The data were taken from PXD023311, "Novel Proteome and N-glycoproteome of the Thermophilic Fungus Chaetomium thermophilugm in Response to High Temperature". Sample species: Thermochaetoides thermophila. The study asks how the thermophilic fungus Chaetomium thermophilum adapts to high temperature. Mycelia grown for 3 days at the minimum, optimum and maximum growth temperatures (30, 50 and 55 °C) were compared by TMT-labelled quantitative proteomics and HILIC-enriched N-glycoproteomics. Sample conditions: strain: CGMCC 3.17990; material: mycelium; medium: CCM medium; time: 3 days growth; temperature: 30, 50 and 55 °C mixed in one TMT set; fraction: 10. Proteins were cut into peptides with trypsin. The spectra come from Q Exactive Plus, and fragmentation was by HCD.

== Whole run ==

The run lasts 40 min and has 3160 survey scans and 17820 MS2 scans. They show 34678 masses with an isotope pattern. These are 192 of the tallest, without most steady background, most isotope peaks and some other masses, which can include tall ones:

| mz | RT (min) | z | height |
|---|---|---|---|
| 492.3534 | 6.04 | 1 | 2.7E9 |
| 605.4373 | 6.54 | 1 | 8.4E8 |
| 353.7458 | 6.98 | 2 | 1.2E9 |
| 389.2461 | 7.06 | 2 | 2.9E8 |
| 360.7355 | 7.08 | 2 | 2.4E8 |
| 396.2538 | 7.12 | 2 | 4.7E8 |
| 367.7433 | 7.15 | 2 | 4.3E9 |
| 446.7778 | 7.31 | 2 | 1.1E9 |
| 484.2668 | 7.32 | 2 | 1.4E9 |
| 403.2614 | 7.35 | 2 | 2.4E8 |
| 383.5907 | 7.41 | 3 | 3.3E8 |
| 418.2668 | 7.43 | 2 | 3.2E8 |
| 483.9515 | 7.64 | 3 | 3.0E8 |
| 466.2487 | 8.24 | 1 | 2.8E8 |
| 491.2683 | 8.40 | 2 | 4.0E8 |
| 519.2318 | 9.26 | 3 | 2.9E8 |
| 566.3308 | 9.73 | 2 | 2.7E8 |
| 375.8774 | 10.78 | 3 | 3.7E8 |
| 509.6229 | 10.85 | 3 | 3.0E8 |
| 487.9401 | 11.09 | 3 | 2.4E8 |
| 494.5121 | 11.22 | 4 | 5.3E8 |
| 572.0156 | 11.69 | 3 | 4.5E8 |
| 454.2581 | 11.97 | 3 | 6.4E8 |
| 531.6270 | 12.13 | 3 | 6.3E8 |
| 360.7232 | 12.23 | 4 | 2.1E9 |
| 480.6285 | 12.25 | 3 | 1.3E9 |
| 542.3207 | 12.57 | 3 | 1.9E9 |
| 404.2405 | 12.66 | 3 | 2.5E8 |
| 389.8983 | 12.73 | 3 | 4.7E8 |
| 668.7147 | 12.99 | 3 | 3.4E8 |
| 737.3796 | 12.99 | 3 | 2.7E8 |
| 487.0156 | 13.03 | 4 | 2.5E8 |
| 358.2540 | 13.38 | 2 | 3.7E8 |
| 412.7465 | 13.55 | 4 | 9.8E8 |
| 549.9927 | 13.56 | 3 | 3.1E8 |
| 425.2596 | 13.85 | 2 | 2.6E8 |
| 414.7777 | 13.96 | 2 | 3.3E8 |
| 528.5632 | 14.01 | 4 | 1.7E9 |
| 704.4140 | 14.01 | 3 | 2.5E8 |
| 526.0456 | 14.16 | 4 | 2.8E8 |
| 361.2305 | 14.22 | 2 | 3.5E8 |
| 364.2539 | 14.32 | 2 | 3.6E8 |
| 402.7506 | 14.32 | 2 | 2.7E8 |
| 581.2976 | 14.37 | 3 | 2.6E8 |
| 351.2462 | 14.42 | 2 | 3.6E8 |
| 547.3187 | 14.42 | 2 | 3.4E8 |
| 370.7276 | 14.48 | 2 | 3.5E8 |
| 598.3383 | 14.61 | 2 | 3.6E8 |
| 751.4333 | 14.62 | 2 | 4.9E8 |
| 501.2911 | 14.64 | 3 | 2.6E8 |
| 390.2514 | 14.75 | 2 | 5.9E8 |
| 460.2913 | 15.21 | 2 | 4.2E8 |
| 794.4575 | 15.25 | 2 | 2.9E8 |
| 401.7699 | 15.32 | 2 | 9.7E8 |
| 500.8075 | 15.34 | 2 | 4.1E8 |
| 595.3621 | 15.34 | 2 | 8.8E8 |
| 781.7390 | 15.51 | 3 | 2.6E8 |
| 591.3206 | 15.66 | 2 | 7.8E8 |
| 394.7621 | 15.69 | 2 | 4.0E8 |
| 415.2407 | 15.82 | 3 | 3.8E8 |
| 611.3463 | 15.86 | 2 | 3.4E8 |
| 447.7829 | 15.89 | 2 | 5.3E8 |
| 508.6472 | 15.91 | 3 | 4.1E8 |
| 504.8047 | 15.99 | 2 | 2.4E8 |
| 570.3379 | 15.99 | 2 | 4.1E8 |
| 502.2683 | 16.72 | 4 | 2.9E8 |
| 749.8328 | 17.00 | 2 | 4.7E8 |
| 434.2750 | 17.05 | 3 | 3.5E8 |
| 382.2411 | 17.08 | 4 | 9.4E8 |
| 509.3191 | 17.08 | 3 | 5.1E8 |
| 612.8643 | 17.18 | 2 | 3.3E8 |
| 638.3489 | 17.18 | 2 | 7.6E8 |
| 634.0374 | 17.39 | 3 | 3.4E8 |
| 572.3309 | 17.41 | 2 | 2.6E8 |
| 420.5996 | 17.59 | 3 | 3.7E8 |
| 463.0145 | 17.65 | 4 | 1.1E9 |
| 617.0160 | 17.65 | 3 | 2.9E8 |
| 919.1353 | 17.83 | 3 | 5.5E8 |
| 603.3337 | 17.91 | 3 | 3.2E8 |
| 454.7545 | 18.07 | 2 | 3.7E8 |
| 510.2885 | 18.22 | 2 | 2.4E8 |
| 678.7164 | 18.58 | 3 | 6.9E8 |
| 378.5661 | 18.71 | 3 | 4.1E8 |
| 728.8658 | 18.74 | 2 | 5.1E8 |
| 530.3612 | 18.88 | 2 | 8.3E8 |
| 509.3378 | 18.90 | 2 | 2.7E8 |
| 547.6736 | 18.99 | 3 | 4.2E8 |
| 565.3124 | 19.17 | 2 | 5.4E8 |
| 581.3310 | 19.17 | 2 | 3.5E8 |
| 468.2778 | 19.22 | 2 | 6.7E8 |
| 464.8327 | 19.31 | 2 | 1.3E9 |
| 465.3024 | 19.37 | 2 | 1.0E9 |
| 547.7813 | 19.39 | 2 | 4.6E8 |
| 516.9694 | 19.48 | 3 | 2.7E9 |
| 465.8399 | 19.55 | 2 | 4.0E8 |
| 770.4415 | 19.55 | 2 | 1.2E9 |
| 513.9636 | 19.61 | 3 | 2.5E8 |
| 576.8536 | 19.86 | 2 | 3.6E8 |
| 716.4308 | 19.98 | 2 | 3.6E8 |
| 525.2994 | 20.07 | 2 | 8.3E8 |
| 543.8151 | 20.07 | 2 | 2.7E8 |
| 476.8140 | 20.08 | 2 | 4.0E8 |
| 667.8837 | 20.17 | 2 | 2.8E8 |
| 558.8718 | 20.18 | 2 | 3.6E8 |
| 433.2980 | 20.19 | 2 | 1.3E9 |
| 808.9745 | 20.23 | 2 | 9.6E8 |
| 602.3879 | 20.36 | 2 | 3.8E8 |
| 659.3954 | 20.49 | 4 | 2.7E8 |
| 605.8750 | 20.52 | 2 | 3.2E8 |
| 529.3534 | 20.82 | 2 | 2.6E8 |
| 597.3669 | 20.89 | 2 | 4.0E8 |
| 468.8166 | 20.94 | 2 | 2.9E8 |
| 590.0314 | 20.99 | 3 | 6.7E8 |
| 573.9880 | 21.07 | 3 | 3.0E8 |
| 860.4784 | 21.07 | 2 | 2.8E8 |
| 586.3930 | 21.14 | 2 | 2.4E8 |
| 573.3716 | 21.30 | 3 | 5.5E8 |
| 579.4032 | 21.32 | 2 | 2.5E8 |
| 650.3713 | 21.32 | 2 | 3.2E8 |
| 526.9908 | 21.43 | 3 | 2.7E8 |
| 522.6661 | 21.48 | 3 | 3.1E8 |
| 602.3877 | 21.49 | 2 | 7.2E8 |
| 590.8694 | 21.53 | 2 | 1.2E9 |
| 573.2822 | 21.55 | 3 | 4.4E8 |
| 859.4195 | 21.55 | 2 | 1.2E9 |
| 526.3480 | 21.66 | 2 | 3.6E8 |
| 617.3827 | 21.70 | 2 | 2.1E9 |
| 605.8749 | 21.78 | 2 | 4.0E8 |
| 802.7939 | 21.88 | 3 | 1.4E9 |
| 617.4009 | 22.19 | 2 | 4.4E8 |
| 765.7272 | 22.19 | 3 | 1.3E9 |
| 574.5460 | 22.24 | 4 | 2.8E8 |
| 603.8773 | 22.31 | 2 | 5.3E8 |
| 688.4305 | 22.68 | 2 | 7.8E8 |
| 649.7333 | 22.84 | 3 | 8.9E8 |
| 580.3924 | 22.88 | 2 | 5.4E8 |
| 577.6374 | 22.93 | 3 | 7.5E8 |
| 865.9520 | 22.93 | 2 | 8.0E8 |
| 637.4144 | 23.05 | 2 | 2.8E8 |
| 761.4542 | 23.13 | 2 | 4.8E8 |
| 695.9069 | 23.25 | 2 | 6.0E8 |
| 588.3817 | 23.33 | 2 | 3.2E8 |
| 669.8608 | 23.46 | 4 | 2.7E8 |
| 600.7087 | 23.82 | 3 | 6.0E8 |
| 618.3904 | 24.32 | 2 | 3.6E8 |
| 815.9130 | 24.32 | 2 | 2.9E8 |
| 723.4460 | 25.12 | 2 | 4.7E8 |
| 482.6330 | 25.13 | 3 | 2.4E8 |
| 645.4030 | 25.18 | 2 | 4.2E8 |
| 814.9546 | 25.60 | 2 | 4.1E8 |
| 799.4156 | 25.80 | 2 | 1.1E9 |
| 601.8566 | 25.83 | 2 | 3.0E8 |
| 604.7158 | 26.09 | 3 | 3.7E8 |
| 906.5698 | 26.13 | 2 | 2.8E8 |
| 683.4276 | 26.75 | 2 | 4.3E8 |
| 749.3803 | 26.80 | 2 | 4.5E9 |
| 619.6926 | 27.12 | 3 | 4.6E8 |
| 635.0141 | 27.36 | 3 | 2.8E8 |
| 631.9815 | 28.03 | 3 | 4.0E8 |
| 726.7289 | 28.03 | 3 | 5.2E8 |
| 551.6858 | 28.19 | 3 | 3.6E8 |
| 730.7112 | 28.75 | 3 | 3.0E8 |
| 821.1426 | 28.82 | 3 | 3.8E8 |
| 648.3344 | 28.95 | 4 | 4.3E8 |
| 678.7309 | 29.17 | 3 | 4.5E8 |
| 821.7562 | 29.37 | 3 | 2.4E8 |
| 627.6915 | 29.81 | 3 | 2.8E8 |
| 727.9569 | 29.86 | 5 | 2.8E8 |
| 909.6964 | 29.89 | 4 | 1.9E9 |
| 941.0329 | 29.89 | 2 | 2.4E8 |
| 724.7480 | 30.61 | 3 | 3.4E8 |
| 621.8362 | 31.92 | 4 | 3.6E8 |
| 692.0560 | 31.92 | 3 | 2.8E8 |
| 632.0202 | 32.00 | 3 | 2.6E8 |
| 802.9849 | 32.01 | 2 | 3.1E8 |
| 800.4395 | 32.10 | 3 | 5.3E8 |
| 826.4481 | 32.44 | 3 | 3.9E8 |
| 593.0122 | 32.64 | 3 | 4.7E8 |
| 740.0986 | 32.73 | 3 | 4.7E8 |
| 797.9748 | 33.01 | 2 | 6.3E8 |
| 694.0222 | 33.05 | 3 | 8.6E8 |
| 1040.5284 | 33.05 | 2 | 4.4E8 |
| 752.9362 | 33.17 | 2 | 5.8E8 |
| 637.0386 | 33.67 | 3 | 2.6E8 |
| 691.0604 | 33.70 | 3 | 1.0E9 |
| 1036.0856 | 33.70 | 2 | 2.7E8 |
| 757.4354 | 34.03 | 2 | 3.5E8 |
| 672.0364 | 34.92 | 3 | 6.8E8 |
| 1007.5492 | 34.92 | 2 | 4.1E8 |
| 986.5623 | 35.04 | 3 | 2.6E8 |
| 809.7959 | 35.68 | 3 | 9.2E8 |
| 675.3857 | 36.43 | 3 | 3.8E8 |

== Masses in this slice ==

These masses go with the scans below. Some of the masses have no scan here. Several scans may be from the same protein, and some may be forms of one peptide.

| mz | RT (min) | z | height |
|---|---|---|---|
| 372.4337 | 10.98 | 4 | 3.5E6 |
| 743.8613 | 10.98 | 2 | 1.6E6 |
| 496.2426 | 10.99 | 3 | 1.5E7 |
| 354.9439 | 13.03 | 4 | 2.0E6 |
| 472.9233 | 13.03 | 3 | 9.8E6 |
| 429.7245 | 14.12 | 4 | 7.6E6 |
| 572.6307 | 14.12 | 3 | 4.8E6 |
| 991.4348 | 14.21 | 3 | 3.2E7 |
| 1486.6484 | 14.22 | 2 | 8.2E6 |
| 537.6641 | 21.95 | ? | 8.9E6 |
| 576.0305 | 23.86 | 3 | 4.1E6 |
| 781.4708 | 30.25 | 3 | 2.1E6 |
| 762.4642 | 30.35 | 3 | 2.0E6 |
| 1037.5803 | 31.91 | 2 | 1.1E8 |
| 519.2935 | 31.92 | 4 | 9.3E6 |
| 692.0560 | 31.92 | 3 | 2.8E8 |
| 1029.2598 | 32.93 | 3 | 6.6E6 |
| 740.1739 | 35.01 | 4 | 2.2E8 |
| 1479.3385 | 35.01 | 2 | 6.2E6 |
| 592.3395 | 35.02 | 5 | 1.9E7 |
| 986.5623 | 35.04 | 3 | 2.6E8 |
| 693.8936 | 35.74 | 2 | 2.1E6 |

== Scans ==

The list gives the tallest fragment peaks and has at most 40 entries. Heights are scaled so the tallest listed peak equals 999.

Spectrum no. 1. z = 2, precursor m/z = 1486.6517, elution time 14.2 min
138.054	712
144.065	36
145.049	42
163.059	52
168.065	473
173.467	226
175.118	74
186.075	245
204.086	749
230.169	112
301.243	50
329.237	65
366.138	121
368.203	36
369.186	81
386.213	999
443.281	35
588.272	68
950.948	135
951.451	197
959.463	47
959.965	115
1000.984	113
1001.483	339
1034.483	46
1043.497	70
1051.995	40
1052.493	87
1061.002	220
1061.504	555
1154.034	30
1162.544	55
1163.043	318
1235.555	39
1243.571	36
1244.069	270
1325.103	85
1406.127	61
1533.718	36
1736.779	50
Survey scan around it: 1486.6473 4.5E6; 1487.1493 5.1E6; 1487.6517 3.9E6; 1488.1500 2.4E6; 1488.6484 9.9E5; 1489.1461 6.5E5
Peptide call: [TMT6plex]-VNSN[Glycan:HexNAc2Hex4]GSVQWESDPNR
Assignment confidence: 90%
Could also be: nothing close
Fragment ions: 138.054 [HexNAc fragment oxonium]; 144.065 [HexNAc fragment oxonium]; 168.065 [HexNAc-2H2O oxonium]; 175.118 [y_1]; 186.075 [HexNAc-H2O oxonium]; 204.086 [HexNAc oxonium]; 230.169 [whole tag]; 301.243 [a_1]; 329.237 [b_1]; 366.138 [HexHexNAc oxonium]; 368.203 [y_3-H2O]; 369.186 [y_3-NH3]; 386.213 [y_3]; 443.281 [b_2]; 588.272 [y_5]; 959.463 [Y0^2+]; 1061.002 [Y1^2+]; 1162.544 [Y2^2+]; 1243.571 [Y3^2+]

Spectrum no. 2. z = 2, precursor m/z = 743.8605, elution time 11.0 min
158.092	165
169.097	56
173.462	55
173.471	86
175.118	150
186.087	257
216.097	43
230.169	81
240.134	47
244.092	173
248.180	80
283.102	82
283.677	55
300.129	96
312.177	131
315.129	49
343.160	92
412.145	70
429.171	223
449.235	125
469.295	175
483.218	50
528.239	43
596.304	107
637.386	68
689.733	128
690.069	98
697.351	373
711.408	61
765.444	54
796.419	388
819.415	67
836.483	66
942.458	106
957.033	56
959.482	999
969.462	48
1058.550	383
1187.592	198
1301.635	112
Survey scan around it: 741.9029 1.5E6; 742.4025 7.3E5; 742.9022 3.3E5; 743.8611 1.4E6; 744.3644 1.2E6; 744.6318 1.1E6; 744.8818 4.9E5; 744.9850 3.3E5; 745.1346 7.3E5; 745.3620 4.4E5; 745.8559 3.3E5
Peptide call: NANEVYVTFHHR
Assignment confidence: 99%
Could also be: nothing close
Fragment ions: 158.092 [a_2]; 175.118 [y_1]; 186.087 [b_2]; 216.097 [internal NE-CO]; 244.092 [internal NE]; 283.102 [b_3-NH3]; 300.129 [b_3]; 312.177 [y_2]; 315.129 [internal ANE]; 343.160 [internal NEV]; 412.145 [b_4-NH3]; 429.171 [b_4]; 449.235 [y_3]; 528.239 [b_5]; 596.304 [y_4]; 697.351 [y_5]; 796.419 [y_6]; 942.458 [y_7-NH3]; 959.482 [y_7]; 1058.550 [y_8]; 1187.592 [y_9]; 1301.635 [y_10]

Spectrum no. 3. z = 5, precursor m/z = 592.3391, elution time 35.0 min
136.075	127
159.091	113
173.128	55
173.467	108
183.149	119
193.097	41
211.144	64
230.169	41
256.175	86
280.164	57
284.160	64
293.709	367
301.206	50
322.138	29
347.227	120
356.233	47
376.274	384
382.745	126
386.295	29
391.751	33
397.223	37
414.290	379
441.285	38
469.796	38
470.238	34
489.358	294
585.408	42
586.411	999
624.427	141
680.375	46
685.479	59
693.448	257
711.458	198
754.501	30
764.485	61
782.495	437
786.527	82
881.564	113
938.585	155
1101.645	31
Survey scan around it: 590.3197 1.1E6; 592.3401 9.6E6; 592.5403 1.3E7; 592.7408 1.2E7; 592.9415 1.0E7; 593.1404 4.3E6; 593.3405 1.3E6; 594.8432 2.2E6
Peptide call: [TMT6plex]-AIPLSAVGYTGDSNPLWSITVPLK[TMT6plex]
Assignment confidence: 99%
Could also be: nothing close
Fragment ions: 136.075 [immonium Y]; 159.091 [immonium W]; 183.149 [internal IP-CO]; 211.144 [internal IP]; 230.169 [whole tag]; 293.709 [y_3^2+]; 301.206 [b_1]; 322.138 [internal GYT]; 376.274 [y_1]; 386.295 [a_2]; 397.223 [internal PLW]; 414.290 [b_2]; 489.358 [y_2]; 586.411 [y_3]; 624.427 [b_4]; 685.479 [y_4]; 693.448 [b_5-H2O]; 711.458 [b_5]; 754.501 [a_6]; 764.485 [b_6-H2O]; 782.495 [b_6]; 786.527 [y_5]; 881.564 [b_7]; 938.585 [b_8]; 1101.645 [b_9]

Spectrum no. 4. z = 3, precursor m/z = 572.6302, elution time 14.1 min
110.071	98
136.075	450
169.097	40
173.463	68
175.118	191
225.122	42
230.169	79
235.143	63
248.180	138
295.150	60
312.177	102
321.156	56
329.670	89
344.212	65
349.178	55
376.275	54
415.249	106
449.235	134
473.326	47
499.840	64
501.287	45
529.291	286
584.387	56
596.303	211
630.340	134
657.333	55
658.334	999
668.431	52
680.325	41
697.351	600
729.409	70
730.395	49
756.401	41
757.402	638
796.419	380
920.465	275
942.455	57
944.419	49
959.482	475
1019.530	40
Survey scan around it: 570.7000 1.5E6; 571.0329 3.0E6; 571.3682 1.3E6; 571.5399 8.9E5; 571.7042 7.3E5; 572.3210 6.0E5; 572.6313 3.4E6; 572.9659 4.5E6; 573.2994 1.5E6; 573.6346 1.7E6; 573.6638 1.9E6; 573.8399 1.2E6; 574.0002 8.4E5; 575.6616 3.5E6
Relative to scan 2, the neutral mass is about 229.16 Da heavier. The peaks in common include that scan's y_1, y_2, y_3, y_4, y_5, y_6 and y_7. Moved by the same mass: scan 2's b_2 to 415.249, b_3 to 529.291, b_4 to 658.334, b_5 to 757.402.
Peptide call: [TMT6plex]-NANEVYVTFHHR
Assignment confidence: 99%
Could also be: nothing close
Fragment ions: 110.071 [immonium H]; 136.075 [immonium Y]; 175.118 [y_1]; 225.122 [y_3^2+]; 230.169 [whole tag]; 295.150 [y_2-NH3]; 312.177 [y_2]; 344.212 [b_1]; 349.178 [y_5^2+]; 415.249 [b_2]; 449.235 [y_3]; 529.291 [b_3]; 596.303 [y_4]; 630.340 [a_4]; 658.334 [b_4]; 680.325 [y_5-NH3]; 697.351 [y_5]; 729.409 [a_5]; 757.402 [b_5]; 796.419 [y_6]; 920.465 [b_6]; 942.455 [y_7-NH3]; 959.482 [y_7]; 1019.530 [b_7]

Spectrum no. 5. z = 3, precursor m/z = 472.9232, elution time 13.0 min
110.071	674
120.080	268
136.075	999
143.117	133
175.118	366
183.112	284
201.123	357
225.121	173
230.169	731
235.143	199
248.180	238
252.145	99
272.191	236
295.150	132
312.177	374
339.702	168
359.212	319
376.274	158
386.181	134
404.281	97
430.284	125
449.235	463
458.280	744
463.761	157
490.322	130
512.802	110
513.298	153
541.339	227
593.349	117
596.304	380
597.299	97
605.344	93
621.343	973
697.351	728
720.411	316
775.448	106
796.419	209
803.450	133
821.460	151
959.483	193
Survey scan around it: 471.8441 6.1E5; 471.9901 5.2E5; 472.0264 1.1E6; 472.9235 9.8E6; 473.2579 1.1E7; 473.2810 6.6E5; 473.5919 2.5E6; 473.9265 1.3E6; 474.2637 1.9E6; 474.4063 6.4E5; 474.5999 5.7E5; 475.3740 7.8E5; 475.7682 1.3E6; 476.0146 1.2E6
Against scan 2, this peptide measures about 69.96 Da lighter. Recurring here: scan 2's y_1, y_2, y_3, y_4, y_5, y_6 and y_7. Shifted by that mass: scan 2's b_4 to 359.212 (b_1 here), b_5 to 458.280 (b_2 here).
Peptide call: [TMT6plex]-EVYVTFHHR
Assignment confidence: 99%
Could also be: nothing close
Fragment ions: 110.071 [immonium H]; 120.080 [immonium F]; 136.075 [immonium Y]; 175.118 [y_1]; 183.112 [internal VT-H2O]; 201.123 [internal VT]; 225.121 [y_3^2+]; 230.169 [whole tag]; 295.150 [y_2-NH3]; 312.177 [y_2]; 359.212 [b_1]; 386.181 [internal TFH]; 430.284 [a_2]; 449.235 [y_3]; 458.280 [b_2]; 593.349 [a_3]; 596.304 [y_4]; 621.343 [b_3]; 697.351 [y_5]; 720.411 [b_4]; 796.419 [y_6]; 803.450 [b_5-H2O]; 821.460 [b_5]; 959.483 [y_7]

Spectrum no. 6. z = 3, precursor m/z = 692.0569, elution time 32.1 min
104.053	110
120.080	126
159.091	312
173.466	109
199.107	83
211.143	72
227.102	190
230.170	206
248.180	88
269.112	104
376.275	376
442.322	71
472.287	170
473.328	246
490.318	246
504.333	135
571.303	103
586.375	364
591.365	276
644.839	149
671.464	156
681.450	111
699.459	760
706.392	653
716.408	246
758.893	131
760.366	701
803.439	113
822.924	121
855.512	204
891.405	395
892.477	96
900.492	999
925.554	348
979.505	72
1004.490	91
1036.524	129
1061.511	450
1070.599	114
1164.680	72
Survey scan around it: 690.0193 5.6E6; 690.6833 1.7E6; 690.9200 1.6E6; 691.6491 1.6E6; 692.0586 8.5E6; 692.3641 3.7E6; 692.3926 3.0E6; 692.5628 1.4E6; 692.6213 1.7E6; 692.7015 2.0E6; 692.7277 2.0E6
Peptide call: [TMT6plex]-LVGSIPELGSWN[Deamidated]TNK[TMT6plex]
Assignment confidence: 99%
Could also be: nothing close
Fragment ions: 159.091 [immonium W]; 199.107 [internal PE-CO]; 211.143 [internal IP]; 227.102 [internal PE]; 230.170 [whole tag]; 376.275 [y_1]; 442.322 [b_2]; 490.318 [y_2]; 586.375 [b_4]; 591.365 [y_3]; 671.464 [a_5]; 681.450 [b_5-H2O]; 699.459 [b_5]; 706.392 [y_4]; 892.477 [y_5]; 925.554 [b_7]; 979.505 [y_6]; 1036.524 [y_7]; 1164.680 [b_10-H2O]

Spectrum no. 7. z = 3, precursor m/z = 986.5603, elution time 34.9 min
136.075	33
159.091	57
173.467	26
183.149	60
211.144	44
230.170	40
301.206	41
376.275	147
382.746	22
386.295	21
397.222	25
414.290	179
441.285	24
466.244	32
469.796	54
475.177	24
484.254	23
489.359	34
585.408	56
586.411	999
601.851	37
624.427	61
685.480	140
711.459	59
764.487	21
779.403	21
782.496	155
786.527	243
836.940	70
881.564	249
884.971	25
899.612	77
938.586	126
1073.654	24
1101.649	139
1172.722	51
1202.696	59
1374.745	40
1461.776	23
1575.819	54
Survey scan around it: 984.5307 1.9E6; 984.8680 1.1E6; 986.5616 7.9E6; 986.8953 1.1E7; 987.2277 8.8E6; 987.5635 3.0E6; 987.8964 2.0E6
Same neutral mass as scan 3, in a different charge state and at about the same time. The peaks in common include that scan's b_7, b_8, b_9, y_1, y_2, y_3, y_4 and y_5.
Peptide call: [TMT6plex]-AIPLSAVGYTGDSNPLWSITVPLK[TMT6plex]
Assignment confidence: 99%
Could also be: nothing close
Fragment ions: 136.075 [immonium Y]; 159.091 [immonium W]; 183.149 [internal IP-CO]; 211.144 [internal IP]; 230.170 [whole tag]; 301.206 [b_1]; 376.275 [y_1]; 386.295 [a_2]; 397.222 [internal PLW]; 414.290 [b_2]; 484.254 [internal PLWS]; 489.359 [y_2]; 586.411 [y_3]; 624.427 [b_4]; 685.480 [y_4]; 711.459 [b_5]; 764.487 [b_6-H2O]; 782.496 [b_6]; 786.527 [y_5]; 881.564 [b_7]; 899.612 [y_6]; 938.586 [b_8]; 1073.654 [a_9]; 1101.649 [b_9]; 1172.722 [y_8]; 1202.696 [b_10]; 1374.745 [b_12]; 1461.776 [b_13]; 1575.819 [b_14]

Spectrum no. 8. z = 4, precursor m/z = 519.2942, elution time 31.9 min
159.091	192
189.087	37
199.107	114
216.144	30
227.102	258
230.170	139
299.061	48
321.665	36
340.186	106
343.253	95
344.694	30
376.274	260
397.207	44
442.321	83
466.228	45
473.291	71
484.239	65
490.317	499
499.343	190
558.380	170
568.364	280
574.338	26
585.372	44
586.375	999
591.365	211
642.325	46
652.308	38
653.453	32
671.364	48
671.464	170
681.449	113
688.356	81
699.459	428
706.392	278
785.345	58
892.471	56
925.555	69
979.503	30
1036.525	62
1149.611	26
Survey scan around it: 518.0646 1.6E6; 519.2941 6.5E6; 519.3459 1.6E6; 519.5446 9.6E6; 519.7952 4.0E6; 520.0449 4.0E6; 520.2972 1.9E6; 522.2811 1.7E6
Same neutral mass as scan 6, at another charge and at about the same time. The peaks in common include that scan's b_7, y_1, y_2, y_3, y_4, y_5, y_6 and y_7.
Peptide call: [TMT6plex]-LVGSIPELGSWN[Deamidated]TNK[TMT6plex]
Assignment confidence: 99%
Could also be: nothing close
Fragment ions: 159.091 [immonium W]; 199.107 [internal PE-CO]; 227.102 [internal PE]; 230.170 [whole tag]; 340.186 [internal IPE]; 343.253 [b_1]; 344.694 [y_4-H2O^2+]; 376.274 [y_1]; 397.207 [internal PELG]; 442.321 [b_2]; 473.291 [y_2-NH3]; 484.239 [internal PELGS]; 490.317 [y_2]; 499.343 [b_3]; 558.380 [a_4]; 568.364 [b_4-H2O]; 574.338 [y_3-NH3]; 586.375 [b_4]; 591.365 [y_3]; 671.464 [a_5]; 681.449 [b_5-H2O]; 688.356 [y_10^2+]; 699.459 [b_5]; 706.392 [y_4]; 892.471 [y_5]; 925.555 [b_7]; 979.503 [y_6]; 1036.525 [y_7]; 1149.611 [y_8]

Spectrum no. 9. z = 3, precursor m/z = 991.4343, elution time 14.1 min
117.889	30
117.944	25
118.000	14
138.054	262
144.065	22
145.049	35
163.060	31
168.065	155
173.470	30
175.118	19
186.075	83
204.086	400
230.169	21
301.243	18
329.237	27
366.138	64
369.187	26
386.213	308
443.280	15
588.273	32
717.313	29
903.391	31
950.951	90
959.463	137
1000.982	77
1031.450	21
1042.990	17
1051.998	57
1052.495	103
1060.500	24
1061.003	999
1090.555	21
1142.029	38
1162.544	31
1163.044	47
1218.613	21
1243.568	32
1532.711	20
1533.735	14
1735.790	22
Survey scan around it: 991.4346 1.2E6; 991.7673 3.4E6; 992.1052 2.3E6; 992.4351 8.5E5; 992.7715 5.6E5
Peptide call: [TMT6plex]-VNSN[Glycan:HexNAc2Hex4]GSVQWESDPNR
Assignment confidence: 90%
Could also be: nothing close
Fragment ions: 138.054 [HexNAc fragment oxonium]; 144.065 [HexNAc fragment oxonium]; 168.065 [HexNAc-2H2O oxonium]; 175.118 [y_1]; 186.075 [HexNAc-H2O oxonium]; 204.086 [HexNAc oxonium]; 230.169 [whole tag]; 301.243 [a_1]; 329.237 [b_1]; 366.138 [HexHexNAc oxonium]; 369.187 [y_3-NH3]; 386.213 [y_3]; 443.280 [b_2]; 588.273 [y_5]; 717.313 [y_6]; 903.391 [y_7]; 959.463 [Y0^2+]; 1031.450 [y_8]; 1061.003 [Y1^2+]; 1162.544 [Y2^2+]; 1163.044 [Y2^2+ isotope]; 1243.568 [Y3^2+]; 1532.711 [b_12]

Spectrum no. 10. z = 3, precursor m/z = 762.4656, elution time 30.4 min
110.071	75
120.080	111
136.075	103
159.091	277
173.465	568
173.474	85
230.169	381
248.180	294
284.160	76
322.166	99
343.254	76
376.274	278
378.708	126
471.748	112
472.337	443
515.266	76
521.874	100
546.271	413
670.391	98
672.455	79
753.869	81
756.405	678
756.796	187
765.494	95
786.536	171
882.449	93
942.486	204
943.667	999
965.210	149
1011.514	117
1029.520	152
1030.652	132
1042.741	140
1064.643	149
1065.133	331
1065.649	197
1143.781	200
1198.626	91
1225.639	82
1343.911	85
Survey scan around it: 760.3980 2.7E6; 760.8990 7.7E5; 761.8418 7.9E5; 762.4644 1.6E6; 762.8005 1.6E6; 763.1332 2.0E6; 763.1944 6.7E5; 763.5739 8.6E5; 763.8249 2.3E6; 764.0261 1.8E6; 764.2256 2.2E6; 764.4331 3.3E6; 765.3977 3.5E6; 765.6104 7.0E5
Peptide call: [TMT6plex]-DSNPLWSITVPLK[TMT6plex]K[TMT6plex]
Assignment confidence: 99%
Could also be: nothing close
Fragment ions: 159.091 [immonium W]; 230.169 [whole tag]; 376.274 [y_1]; 472.337 [y_4^2+]; 521.874 [y_5^2+]; 546.271 [b_3]; 672.455 [y_8^2+]; 756.405 [b_5]; 756.796 [precursor-NH3^3+]; 765.494 [y_9^2+]; 942.486 [b_6]; 943.667 [y_4]; 1011.514 [b_7-H2O]; 1029.520 [b_7]; 1042.741 [y_5]; 1143.781 [y_6]; 1225.639 [b_9-H2O]; 1343.911 [y_8]

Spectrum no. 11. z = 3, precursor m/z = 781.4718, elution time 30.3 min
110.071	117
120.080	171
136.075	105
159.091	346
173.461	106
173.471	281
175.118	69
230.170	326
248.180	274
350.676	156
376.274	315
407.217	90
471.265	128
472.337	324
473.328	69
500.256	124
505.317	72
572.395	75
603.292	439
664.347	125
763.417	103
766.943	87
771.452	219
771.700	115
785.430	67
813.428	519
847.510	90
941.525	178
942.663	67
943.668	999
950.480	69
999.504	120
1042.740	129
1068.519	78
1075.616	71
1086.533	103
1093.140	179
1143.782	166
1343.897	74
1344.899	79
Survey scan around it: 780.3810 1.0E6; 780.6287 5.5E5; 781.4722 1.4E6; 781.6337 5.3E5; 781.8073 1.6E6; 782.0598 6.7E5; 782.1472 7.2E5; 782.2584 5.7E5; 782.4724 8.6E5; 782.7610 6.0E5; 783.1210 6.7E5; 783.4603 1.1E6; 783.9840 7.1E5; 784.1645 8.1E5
Relative to scan 10, the neutral mass is about 57.02 Da heavier. Shared peaks include scan 10's y_1, y_4, y_4^2+, y_5, y_6 and y_8. Shifted by that mass: that scan's b_3 to 603.292 (b_4 here), b_5 to 813.428 (b_6 here), b_6 to 999.504 (b_7 here), b_7 to 1086.533 (b_8 here).
Peptide call: [TMT6plex]-GDSNPLWSITVPLK[TMT6plex]K[TMT6plex]
Assignment confidence: 99%
Could also be: nothing close
Fragment ions: 159.091 [immonium W]; 230.170 [whole tag]; 376.274 [y_1]; 472.337 [y_4^2+]; 572.395 [y_6^2+]; 603.292 [b_4]; 785.430 [a_6]; 813.428 [b_6]; 943.668 [y_4]; 999.504 [b_7]; 1042.740 [y_5]; 1068.519 [b_8-H2O]; 1086.533 [b_8]; 1143.782 [y_6]; 1343.897 [y_8]; 1344.899 [y_8 isotope]

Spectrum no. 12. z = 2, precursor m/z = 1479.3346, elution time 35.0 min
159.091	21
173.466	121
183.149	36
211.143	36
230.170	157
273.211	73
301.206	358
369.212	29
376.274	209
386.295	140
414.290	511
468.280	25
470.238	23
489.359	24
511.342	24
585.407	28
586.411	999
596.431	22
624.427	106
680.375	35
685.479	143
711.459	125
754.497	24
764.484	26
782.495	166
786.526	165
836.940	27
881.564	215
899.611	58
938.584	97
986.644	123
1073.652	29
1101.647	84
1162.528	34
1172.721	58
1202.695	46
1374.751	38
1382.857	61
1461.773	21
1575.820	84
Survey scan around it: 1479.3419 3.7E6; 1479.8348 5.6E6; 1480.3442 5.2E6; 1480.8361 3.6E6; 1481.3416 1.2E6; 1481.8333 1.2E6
Same neutral mass as scan 7, at another charge and at about the same time. Recurring here: that scan's b_14, y_1, y_2, y_3, y_4, y_5, y_6 and y_8.
Peptide call: [TMT6plex]-AIPLSAVGYTGDSNPLWSITVPLK[TMT6plex]
Assignment confidence: 99%
Could also be: nothing close
Fragment ions: 159.091 [immonium W]; 183.149 [internal IP-CO]; 211.143 [internal IP]; 230.170 [whole tag]; 273.211 [a_1]; 301.206 [b_1]; 369.212 [internal PLSA]; 376.274 [y_1]; 386.295 [a_2]; 414.290 [b_2]; 468.280 [internal PLSAV]; 489.359 [y_2]; 511.342 [b_3]; 586.411 [y_3]; 596.431 [a_4]; 624.427 [b_4]; 685.479 [y_4]; 711.459 [b_5]; 754.497 [a_6]; 764.484 [b_6-H2O]; 782.495 [b_6]; 786.526 [y_5]; 881.564 [b_7]; 899.611 [y_6]; 938.584 [b_8]; 986.644 [y_7]; 1073.652 [a_9]; 1101.647 [b_9]; 1172.721 [y_8]; 1202.695 [b_10]; 1374.751 [b_12]; 1382.857 [y_10]; 1461.773 [b_13]; 1575.820 [b_14]

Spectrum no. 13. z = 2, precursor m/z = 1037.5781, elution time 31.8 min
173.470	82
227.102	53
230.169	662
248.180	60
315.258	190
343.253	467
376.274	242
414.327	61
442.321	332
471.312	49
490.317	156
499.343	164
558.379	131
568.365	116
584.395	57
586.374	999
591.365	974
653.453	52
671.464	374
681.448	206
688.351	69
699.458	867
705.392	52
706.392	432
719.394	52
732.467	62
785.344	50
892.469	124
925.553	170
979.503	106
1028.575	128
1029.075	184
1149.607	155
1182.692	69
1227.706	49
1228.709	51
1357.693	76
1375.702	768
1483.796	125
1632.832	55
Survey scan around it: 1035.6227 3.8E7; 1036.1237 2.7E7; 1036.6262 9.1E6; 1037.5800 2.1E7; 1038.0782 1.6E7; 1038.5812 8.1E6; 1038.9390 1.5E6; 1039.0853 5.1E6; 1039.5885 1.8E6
The same neutral mass as scan 8, at another charge and at about the same time. Recurring here: that scan's y_1, y_2, y_3, y_4, y_5, y_6, y_8 and y_10^2+.
Peptide call: [TMT6plex]-LVGSIPELGSWN[Deamidated]TNK[TMT6plex]
Assignment confidence: 99%
Could also be: nothing close
Fragment ions: 227.102 [internal PE]; 230.169 [whole tag]; 315.258 [a_1]; 343.253 [b_1]; 376.274 [y_1]; 414.327 [a_2]; 442.321 [b_2]; 490.317 [y_2]; 499.343 [b_3]; 558.379 [a_4]; 568.365 [b_4-H2O]; 586.374 [b_4]; 591.365 [y_3]; 671.464 [a_5]; 681.448 [b_5-H2O]; 688.351 [y_10^2+]; 699.458 [b_5]; 706.392 [y_4]; 892.469 [y_5]; 925.553 [b_7]; 979.503 [y_6]; 1028.575 [precursor-H2O^2+]; 1029.075 [precursor-NH3^2+]; 1149.607 [y_8]; 1182.692 [b_10]; 1357.693 [y_10-H2O]; 1375.702 [y_10]; 1483.796 [b_12]; 1632.832 [y_13]

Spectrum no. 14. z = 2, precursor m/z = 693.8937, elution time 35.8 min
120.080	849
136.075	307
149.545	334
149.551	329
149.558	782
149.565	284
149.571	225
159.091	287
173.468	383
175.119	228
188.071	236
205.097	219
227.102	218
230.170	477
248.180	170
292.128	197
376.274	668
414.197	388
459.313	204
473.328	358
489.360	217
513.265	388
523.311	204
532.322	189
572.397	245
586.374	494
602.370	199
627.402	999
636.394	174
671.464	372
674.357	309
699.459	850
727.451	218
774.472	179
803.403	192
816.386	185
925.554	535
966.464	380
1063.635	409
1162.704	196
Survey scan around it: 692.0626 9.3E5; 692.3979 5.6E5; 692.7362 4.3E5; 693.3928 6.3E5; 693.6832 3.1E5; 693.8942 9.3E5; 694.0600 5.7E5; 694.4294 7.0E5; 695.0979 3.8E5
Against scan 13, this peptide measures about 687.37 Da lighter. The peaks in common include scan 13's b_4, b_5 and b_7. Moved by the same mass: that scan's y_5 to 205.097 (y_1 here), y_6 to 292.128 (y_2 here).
Peptide call: [TMT6plex]-LVGSIPELGSW
Assignment confidence: 99%
Could also be: nothing close
Fragment ions: 159.091 [immonium W]; 205.097 [y_1]; 230.170 [whole tag]; 292.128 [y_2]; 586.374 [b_4]; 671.464 [a_5]; 699.459 [b_5]; 925.554 [b_7]

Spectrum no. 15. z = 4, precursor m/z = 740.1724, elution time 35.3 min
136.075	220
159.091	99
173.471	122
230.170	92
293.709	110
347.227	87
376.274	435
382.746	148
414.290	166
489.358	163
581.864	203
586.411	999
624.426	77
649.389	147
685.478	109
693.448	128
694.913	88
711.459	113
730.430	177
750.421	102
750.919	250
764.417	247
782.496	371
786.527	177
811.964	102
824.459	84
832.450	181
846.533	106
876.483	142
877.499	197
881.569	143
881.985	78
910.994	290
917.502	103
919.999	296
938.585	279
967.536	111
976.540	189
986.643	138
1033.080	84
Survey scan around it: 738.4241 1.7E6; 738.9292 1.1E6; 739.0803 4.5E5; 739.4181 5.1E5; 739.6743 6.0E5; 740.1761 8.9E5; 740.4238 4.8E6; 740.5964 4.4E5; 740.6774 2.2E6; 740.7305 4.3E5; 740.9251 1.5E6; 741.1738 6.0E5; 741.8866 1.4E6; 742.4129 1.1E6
Same neutral mass as scan 3, in a different charge state and at about the same time. The peaks in common include that scan's b_7, b_8, y_1, y_2, y_3, y_3^2+, y_4 and y_5.
Peptide call: [TMT6plex]-AIPLSAVGYTGDSNPLWSITVPLK[TMT6plex]
Assignment confidence: 99%
Could also be: nothing close
Fragment ions: 136.075 [immonium Y]; 159.091 [immonium W]; 230.170 [whole tag]; 293.709 [y_3^2+]; 376.274 [y_1]; 414.290 [b_2]; 489.358 [y_2]; 586.411 [y_3]; 624.426 [b_4]; 685.478 [y_4]; 693.448 [b_5-H2O]; 711.459 [b_5]; 782.496 [b_6]; 786.527 [y_5]; 881.569 [b_7]; 938.585 [b_8]; 986.643 [y_7]

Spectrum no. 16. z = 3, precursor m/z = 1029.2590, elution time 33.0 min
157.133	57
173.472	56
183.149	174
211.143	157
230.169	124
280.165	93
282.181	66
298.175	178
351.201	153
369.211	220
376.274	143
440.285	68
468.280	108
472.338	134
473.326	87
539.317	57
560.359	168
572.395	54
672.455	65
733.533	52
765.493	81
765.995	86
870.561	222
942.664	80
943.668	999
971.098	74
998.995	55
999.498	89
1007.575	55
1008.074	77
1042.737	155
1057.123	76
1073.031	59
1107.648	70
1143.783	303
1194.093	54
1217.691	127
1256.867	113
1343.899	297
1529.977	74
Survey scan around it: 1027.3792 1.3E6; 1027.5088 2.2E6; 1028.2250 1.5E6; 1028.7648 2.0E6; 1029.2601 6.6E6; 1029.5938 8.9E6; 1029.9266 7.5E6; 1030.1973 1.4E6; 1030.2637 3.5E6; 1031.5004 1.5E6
Compared with scan 11, this peptide measures about 743.36 Da heavier. Recurring here: that scan's y_1, y_4, y_4^2+, y_5, y_6, y_6^2+ and y_8.
Peptide call: AIPLSAVGYTGDSNPLWSITVPLK[TMT6plex]K[TMT6plex]
Assignment confidence: 98%
Could also be: nothing close
Fragment ions: 157.133 [a_2]; 183.149 [internal IP-CO]; 211.143 [internal IP]; 230.169 [whole tag]; 280.165 [internal PLS-H2O]; 282.181 [b_3]; 298.175 [internal PLS]; 369.211 [internal PLSA]; 376.274 [y_1]; 468.280 [internal PLSAV]; 472.338 [y_4^2+]; 572.395 [y_6^2+]; 672.455 [y_8^2+]; 733.533 [y_2]; 765.493 [y_9^2+]; 765.995 [y_9^2+ isotope]; 870.561 [y_11^2+]; 943.668 [y_4]; 971.098 [y_13^2+]; 1042.737 [y_5]; 1057.123 [y_15^2+]; 1107.648 [y_16^2+]; 1143.783 [y_6]; 1217.691 [y_18^2+]; 1256.867 [y_7]; 1343.899 [y_8]; 1529.977 [y_9]

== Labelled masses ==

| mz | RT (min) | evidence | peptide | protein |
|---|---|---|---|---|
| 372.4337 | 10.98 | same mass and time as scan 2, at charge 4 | NANEVYVTFHHR | Glucoamylase (G0RZA2) |
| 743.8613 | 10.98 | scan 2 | NANEVYVTFHHR | Glucoamylase (G0RZA2) |
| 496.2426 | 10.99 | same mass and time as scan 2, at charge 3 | NANEVYVTFHHR | Glucoamylase (G0RZA2) |
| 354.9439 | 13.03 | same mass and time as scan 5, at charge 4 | [TMT6plex]-EVYVTFHHR | Glucoamylase (G0RZA2) |
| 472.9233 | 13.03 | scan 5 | [TMT6plex]-EVYVTFHHR | Glucoamylase (G0RZA2) |
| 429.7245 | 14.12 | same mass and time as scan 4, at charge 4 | [TMT6plex]-NANEVYVTFHHR | Glucoamylase (G0RZA2) |
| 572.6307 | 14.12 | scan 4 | [TMT6plex]-NANEVYVTFHHR | Glucoamylase (G0RZA2) |
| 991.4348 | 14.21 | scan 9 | [TMT6plex]-VNSN[Glycan:HexNAc2Hex4]GSVQWESDPNR | Glucoamylase (G0RZA2) |
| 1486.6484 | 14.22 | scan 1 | [TMT6plex]-VNSN[Glycan:HexNAc2Hex4]GSVQWESDPNR | Glucoamylase (G0RZA2) |
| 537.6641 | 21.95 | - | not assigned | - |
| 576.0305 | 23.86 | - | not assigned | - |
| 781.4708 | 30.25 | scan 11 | [TMT6plex]-GDSNPLWSITVPLK[TMT6plex]K[TMT6plex] | Glucoamylase (G0RZA2) |
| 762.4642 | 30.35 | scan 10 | [TMT6plex]-DSNPLWSITVPLK[TMT6plex]K[TMT6plex] | Glucoamylase (G0RZA2) |
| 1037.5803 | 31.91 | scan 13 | [TMT6plex]-LVGSIPELGSWN[Deamidated]TNK[TMT6plex] | Glucoamylase (G0RZA2) |
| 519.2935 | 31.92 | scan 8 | [TMT6plex]-LVGSIPELGSWN[Deamidated]TNK[TMT6plex] | Glucoamylase (G0RZA2) |
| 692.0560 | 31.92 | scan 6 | [TMT6plex]-LVGSIPELGSWN[Deamidated]TNK[TMT6plex] | Glucoamylase (G0RZA2) |
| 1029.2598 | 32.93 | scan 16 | AIPLSAVGYTGDSNPLWSITVPLK[TMT6plex]K[TMT6plex] | Glucoamylase (G0RZA2) |
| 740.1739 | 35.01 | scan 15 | [TMT6plex]-AIPLSAVGYTGDSNPLWSITVPLK[TMT6plex] | Glucoamylase (G0RZA2) |
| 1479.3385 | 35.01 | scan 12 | [TMT6plex]-AIPLSAVGYTGDSNPLWSITVPLK[TMT6plex] | Glucoamylase (G0RZA2) |
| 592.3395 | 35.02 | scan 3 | [TMT6plex]-AIPLSAVGYTGDSNPLWSITVPLK[TMT6plex] | Glucoamylase (G0RZA2) |
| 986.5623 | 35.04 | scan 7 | [TMT6plex]-AIPLSAVGYTGDSNPLWSITVPLK[TMT6plex] | Glucoamylase (G0RZA2) |
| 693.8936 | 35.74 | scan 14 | [TMT6plex]-LVGSIPELGSW | Glucoamylase (G0RZA2) |

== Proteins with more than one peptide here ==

- Scans 1, 2, 3, 4, 5, 6, 7, 8, 9, 10, 11, 12, 13, 14, 15 and 16: 9 peptides of Glucoamylase (CTHT_0002240, G0RZA2, Chaetomium thermophilum). These scans cover residues 561-572, 583-622 and 633-647 of its 667 residues.